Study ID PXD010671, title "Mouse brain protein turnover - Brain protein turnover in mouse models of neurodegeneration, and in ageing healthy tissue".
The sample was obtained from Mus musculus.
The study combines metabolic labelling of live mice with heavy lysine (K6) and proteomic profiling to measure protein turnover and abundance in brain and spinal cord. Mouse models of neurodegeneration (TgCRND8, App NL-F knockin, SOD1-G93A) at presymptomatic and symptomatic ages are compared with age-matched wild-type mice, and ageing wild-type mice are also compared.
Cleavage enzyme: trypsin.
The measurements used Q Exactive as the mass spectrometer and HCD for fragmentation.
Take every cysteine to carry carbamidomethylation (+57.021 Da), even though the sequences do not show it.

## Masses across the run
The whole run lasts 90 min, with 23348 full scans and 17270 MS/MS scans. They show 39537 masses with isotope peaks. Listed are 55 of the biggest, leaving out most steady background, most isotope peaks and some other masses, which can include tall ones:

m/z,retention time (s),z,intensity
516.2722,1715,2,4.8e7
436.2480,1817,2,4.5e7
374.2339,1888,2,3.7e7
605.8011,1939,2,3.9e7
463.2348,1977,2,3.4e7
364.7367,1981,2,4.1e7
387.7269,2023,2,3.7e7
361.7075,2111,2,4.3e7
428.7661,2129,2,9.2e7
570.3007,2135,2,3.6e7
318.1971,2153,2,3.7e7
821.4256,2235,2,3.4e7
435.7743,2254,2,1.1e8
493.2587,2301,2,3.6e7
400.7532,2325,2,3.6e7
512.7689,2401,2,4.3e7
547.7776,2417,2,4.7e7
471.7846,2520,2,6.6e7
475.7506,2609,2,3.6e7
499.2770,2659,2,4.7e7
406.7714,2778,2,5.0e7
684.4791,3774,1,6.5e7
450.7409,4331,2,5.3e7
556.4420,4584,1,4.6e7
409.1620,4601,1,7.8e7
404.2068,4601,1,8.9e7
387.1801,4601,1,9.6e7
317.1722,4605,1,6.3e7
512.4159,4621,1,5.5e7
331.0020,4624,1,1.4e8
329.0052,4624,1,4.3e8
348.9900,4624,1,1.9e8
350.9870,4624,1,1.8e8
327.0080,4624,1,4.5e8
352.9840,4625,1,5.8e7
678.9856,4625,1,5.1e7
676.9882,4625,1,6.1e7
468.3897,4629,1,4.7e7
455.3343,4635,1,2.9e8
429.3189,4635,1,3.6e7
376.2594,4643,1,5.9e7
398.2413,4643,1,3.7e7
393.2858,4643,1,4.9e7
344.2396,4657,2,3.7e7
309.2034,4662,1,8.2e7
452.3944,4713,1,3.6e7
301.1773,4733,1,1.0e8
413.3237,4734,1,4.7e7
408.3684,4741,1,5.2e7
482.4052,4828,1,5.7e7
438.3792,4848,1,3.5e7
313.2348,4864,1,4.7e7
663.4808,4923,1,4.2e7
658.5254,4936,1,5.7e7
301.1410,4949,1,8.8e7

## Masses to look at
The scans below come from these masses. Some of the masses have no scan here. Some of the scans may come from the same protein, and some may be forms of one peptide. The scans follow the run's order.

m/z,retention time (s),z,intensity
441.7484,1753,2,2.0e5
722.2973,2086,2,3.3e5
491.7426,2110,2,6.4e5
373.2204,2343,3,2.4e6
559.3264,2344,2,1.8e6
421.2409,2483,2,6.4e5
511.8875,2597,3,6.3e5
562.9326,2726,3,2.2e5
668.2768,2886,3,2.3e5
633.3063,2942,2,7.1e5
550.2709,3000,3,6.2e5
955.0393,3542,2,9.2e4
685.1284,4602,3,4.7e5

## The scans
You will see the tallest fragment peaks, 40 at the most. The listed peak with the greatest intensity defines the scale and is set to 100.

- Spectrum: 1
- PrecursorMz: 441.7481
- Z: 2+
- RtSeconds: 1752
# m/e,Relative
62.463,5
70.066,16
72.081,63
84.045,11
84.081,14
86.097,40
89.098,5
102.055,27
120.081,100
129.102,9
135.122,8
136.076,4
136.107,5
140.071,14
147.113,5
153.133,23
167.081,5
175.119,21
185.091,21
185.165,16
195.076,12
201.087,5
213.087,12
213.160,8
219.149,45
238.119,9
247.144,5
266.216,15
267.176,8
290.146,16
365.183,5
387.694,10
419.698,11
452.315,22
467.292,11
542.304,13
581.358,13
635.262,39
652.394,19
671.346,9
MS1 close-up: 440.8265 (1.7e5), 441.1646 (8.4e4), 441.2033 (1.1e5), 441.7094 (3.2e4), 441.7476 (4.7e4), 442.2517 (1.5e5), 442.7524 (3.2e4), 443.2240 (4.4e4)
Fragment assignments: 153.133 [y1 +K(+6)], 266.216 [y2 +L], 452.315 [y4 +SV], 581.358 [y5 +E], 652.394 [y6 +A], 135.122 [y1-H2O], 136.107 [y1-NH3], 213.087 [b2-H2O], 102.055 [a1], 72.081 [V immonium], 84.045 [E-H2O immonium], 86.097 [L/I immonium]
Ranked matches:
- ETAESVLK(+6), 0.99
From: Heat shock 70 kDa protein 4 (Hspa4, Q61316)

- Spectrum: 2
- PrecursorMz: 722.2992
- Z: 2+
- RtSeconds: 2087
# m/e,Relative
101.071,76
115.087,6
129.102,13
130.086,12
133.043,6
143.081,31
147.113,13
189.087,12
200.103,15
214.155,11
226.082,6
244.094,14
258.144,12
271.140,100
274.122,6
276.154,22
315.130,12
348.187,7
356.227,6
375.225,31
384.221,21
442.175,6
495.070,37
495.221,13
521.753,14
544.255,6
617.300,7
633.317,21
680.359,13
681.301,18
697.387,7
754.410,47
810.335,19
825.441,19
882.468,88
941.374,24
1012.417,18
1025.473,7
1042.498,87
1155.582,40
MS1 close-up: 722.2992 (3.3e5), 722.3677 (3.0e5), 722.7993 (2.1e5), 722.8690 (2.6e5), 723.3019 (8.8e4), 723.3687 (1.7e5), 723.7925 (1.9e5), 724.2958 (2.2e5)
Fragment assignments: 147.113 [y1 +K], 348.187 [y3 +NS], 495.221 [y4 +M(ox)], 681.301 [y5 +W], 810.335 [y6 +E], 941.374 [y7 +M], 1012.417 [y8 +A], 189.087 [b2 +ST], 129.102 [y1-H2O], 130.086 [y1-NH3], 617.300 [y5-CH4SO]
Ranked matches:
- STNEAMEWM(ox)NSK, 0.90
From: Heat shock 70 kDa protein 4 (Hspa4, Q61316)

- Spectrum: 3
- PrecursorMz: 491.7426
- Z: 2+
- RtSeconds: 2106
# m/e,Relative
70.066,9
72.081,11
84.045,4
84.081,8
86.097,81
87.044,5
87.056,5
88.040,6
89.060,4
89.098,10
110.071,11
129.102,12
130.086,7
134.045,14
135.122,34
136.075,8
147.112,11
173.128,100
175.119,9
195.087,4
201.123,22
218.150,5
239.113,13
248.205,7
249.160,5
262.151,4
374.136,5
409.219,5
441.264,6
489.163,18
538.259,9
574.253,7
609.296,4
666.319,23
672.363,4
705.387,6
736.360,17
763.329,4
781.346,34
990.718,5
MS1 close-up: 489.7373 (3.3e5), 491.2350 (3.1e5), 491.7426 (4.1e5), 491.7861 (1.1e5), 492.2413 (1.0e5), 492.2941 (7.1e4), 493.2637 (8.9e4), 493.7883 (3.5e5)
Fragment assignments: 134.045 [y1 +D], 248.205 [b2 +K(+6)L], 736.360 [b6], 672.363 [b6-CH4SO], 374.136 [int. PEM(ox)], 489.163 [int. PEM(ox)D], 70.066 [P immonium], 84.045 [E-H2O immonium], 86.097 [L/I immonium], 88.040 [D immonium]
Ranked matches:
- K(+6)LPEM(ox)DID, 0.45
From: Heat shock 70 kDa protein 4 (Hspa4, Q61316), if the peptide is right

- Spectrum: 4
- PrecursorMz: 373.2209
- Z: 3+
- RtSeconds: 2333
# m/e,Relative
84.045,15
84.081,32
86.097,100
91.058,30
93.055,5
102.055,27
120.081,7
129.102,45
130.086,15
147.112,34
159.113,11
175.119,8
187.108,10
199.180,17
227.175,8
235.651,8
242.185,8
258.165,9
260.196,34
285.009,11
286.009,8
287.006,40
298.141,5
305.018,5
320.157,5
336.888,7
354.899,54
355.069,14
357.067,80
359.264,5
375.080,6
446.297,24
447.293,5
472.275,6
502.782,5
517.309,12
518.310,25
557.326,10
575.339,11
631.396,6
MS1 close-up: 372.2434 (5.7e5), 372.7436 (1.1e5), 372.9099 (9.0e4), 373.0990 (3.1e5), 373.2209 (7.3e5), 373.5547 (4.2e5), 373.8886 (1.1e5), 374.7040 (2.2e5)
Fragment assignments: 147.112 [y1 +K], 260.196 [y2 +L], 359.264 [y3 +V], 446.297 [y4 +S], 575.339 [y5 +E], 502.782 [y9^2], 242.185 [b2 +LK], 472.275 [b4 +ET], 129.102 [y1-H2O], 130.086 [y1-NH3], 557.326 [y5-H2O], 84.045 [E-H2O immonium], 84.081 [K-NH3 immonium], 86.097 [L/I immonium], 102.055 [E immonium]
Ranked matches:
- LKETAESVLK, 0.99
From: Heat shock 70 kDa protein 4 (Hspa4, Q61316)

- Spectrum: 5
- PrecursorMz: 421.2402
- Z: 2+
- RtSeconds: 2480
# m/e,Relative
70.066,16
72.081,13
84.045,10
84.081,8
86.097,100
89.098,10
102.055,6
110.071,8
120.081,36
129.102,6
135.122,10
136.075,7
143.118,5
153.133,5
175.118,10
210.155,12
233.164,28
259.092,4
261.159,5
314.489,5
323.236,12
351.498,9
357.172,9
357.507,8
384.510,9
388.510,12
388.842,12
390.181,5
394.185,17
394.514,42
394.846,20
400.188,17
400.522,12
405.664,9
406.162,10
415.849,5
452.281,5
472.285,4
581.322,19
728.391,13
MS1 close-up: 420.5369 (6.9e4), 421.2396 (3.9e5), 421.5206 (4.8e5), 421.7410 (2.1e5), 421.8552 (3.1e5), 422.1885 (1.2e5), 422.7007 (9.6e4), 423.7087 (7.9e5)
Fragment assignments: 153.133 [y1 +K(+6)], 210.155 [y2 +G], 323.236 [y3 +L], 452.281 [y4 +E], 581.322 [y5 +E], 728.391 [y6 +F], 261.159 [b2 +LF], 135.122 [y1-H2O], 233.164 [a2], 259.092 [int. EE], 406.162 [int. FEE], 84.045 [E-H2O immonium], 86.097 [L/I immonium], 102.055 [E immonium], 120.081 [F immonium]
Ranked matches:
- LFEELGK(+6), 0.99
From: Heat shock 70 kDa protein 4 (Hspa4, Q61316) (or a close relative)

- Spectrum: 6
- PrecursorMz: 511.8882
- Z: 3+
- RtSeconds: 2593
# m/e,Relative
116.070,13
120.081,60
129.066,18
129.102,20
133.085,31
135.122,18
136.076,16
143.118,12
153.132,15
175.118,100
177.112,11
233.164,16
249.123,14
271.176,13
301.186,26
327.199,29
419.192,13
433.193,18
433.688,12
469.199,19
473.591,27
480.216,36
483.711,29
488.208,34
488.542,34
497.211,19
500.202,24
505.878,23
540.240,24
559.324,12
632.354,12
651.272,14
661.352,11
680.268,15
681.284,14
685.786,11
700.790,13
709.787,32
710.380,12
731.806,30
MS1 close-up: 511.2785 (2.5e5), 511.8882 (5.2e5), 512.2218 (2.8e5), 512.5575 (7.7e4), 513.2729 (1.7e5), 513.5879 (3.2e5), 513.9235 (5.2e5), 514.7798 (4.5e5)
Fragment assignments: 175.118 [y1 +R], 540.240 [y4 +YSD], 469.199 [y12^3], 731.806 [y13^2 +G], 488.208 [y13^3], 129.066 [b2 +AG], 505.878 [parent-H2O^3], 136.076 [Y immonium], 488.542 [y13^3 13C]
Ranked matches:
- AGGIETIANEYSDR with a calcium ion in place of two protons (+37.947 Da) (unlocalised), 0.35
From: Heat shock 70 kDa protein 4 (Hspa4, Q61316), if the peptide is right

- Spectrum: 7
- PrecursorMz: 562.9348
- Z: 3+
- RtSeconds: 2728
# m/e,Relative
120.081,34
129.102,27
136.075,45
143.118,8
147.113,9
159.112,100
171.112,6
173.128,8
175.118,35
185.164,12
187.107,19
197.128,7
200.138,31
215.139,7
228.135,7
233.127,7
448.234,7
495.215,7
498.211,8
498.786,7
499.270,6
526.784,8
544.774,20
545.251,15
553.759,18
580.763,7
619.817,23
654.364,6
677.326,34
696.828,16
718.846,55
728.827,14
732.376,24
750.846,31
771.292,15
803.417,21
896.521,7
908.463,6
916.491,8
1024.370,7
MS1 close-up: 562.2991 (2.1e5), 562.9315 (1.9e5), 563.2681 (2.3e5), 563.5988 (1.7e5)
Fragment assignments: 175.118 [y1 +R], 448.234 [y3 +CL], 732.376 [y6 +GLN], 803.417 [y7 +A], 916.491 [y8 +I], 677.326 [y12^2], 750.846 [y13^2 +M(ox)], 187.107 [b2 +SV], 771.292 [b7], 545.251 [y4-NH3], 718.846 [y13-CH4SO^2], 159.112 [a2], 143.118 [int. GL-CO], 171.112 [int. GL], 200.138 [int. LN-CO], 228.135 [int. LN]
Ranked matches:
- SVM(ox)DATQIAGLNCLR and a sodium ion in place of a proton (+21.982 Da), position not fixed by the fragments, 0.90
From: Heat shock 70 kDa protein 4 (Hspa4, Q61316)

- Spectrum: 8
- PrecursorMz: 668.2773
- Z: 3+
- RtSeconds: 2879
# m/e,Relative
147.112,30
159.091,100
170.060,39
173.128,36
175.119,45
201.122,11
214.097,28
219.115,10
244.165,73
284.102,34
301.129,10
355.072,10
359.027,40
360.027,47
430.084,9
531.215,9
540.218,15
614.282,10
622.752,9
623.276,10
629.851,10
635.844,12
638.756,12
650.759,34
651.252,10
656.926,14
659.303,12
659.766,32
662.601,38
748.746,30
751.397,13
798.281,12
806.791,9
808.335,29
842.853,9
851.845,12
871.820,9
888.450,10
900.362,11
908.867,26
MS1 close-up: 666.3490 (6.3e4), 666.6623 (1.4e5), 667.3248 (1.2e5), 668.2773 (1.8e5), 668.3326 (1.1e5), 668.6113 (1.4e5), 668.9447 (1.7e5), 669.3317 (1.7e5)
Fragment assignments: 147.112 [y1 +K], 244.165 [y2 +P], 659.766 [y11^2], 808.335 [y14^2 +PAE], 851.845 [y15^2 +S], 908.867 [y16^2 +N], 301.129 [b2 +WN], 650.759 [y11-H2O^2], 651.252 [y11-NH3^2], 900.362 [y16-NH3^2], 284.102 [b2-NH3], 662.601 [parent-NH3^3], 173.128 [int. LS-CO], 201.122 [int. LS], 159.091 [W immonium]
Ranked matches:
- WNSPAEEGLSDCEVFPK + a calcium ion in place of two protons (+37.947 Da) (site open), 0.40
From: Heat shock 70 kDa protein 4 (Hspa4, Q61316), if the peptide is right

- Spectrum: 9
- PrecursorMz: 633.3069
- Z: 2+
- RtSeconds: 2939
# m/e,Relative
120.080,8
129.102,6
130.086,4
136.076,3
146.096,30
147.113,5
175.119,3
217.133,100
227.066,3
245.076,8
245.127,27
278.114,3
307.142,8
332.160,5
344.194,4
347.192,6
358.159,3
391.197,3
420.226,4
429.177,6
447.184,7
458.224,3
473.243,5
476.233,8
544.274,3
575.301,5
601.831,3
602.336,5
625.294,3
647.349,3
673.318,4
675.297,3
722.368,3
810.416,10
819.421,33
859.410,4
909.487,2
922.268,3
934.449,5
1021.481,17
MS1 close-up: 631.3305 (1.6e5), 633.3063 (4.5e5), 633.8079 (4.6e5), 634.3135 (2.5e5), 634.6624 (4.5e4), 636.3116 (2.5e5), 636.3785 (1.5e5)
Fragment assignments: 147.113 [y1 +K], 347.192 [y3 +AE], 476.233 [y4 +E], 575.301 [y5 +V], 722.368 [y6 +F], 819.421 [y7 +P], 934.449 [y8 +D], 1021.481 [y9 +S], 245.127 [b2 +(+26)-AF], 332.160 [b3 +S], 447.184 [b4 +D], 129.102 [y1-H2O], 130.086 [y1-NH3], 458.224 [y4-H2O], 429.177 [b4-H2O], 217.133 [a2], 344.194 [int. PFV], 544.274 [int. PFVEA], 673.318 [int. PFVEAE], 120.080 [F immonium]
Ranked matches:
- (+26)-AFSDPFVEAEK, 0.85
From: Heat shock 70 kDa protein 4 (Hspa4, Q61316)

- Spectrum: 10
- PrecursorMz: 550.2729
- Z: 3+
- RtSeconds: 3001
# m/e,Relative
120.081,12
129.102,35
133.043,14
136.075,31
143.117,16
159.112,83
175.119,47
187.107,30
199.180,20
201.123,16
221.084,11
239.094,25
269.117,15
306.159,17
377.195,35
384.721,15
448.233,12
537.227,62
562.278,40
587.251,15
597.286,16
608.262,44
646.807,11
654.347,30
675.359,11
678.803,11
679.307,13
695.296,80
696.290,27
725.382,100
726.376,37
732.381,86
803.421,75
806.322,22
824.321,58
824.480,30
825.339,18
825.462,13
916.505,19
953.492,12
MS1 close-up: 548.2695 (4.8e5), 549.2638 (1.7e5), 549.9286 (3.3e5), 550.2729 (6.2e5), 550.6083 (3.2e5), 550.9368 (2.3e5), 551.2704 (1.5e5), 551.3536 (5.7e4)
Compared with scan 7, the neutral mass is about 37.99 Da lighter. The peaks in common include that scan's b2, y1, y3, y6, y7 and y8.
Fragment assignments: 175.119 [y1 +R], 448.233 [y3 +CL], 562.278 [y4 +N], 675.359 [y5 +L], 732.381 [y6 +G], 803.421 [y7 +A], 916.505 [y8 +I], 187.107 [b2 +SV], 587.251 [b6-H2O], 159.112 [a2], 133.043 [C(cam) immonium]
Ranked matches:
- SVMDATQIAGLNCLR, 0.99
From: Heat shock 70 kDa protein 4 (Hspa4, Q61316)

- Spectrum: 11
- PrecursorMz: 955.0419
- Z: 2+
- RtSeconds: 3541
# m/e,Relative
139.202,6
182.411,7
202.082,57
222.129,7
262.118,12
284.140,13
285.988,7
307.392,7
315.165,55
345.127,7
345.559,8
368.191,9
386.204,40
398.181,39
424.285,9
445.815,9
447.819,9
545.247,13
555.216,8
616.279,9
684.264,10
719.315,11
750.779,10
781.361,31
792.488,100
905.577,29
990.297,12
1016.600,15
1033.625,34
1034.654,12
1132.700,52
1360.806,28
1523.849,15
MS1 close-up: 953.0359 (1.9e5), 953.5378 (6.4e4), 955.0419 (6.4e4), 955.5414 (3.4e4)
Fragment assignments: 424.285 [y4], 792.488 [y8], 905.577 [y9 +L], 1033.625 [y10 +Q], 1132.700 [y11 +V], 1360.806 [y13 +DI], 202.082 [b2 +SN], 315.165 [b3 +L], 386.204 [b4 +A], 1016.600 [y10-NH3], 368.191 [b4-H2O]
Ranked matches:
- SNLAYDIVQLPTGLTGIK(+6), 0.99
From: Heat shock 70 kDa protein 4 (Hspa4, Q61316)

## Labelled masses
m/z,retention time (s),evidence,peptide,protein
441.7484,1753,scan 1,ETAESVLK(+6),Hspa4
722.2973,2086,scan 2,STNEAMEWM(ox)NSK,Hspa4
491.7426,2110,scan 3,K(+6)LPEM(ox)DID (only a guess),"Hspa4, if the peptide is right"
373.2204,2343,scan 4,LKETAESVLK,Hspa4
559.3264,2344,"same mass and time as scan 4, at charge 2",LKETAESVLK,Hspa4
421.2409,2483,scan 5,LFEELGK(+6),Hspa4 (or a close relative)
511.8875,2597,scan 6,AGGIETIANEYSDR + a calcium ion in place of two protons (+37.947 Da) (site open) (only a guess),"Hspa4, if the peptide is right"
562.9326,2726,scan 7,SVM(ox)DATQIAGLNCLR + a sodium ion in place of a proton (+21.982 Da) (site open),Hspa4
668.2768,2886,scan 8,"WNSPAEEGLSDCEVFPK and a calcium ion in place of two protons (+37.947 Da), position not fixed by the fragments (only a guess)","Hspa4, if the peptide is right"
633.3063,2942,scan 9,(+26)-AFSDPFVEAEK,Hspa4
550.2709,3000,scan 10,SVMDATQIAGLNCLR,Hspa4
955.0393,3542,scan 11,SNLAYDIVQLPTGLTGIK(+6),Hspa4
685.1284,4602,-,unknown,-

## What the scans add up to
- Scans 1, 2, 4, 5, 7, 9, 10 and 11: 7 peptides of Heat shock 70 kDa protein 4 (Hspa4, Q61316). These scans cover residues 74-102, 125-134, 155-169, 699-705 and 738-749 of its 841 residues. 1 of the peptides could also come from a close relative. Scans 3, 6 and 8 may belong here too.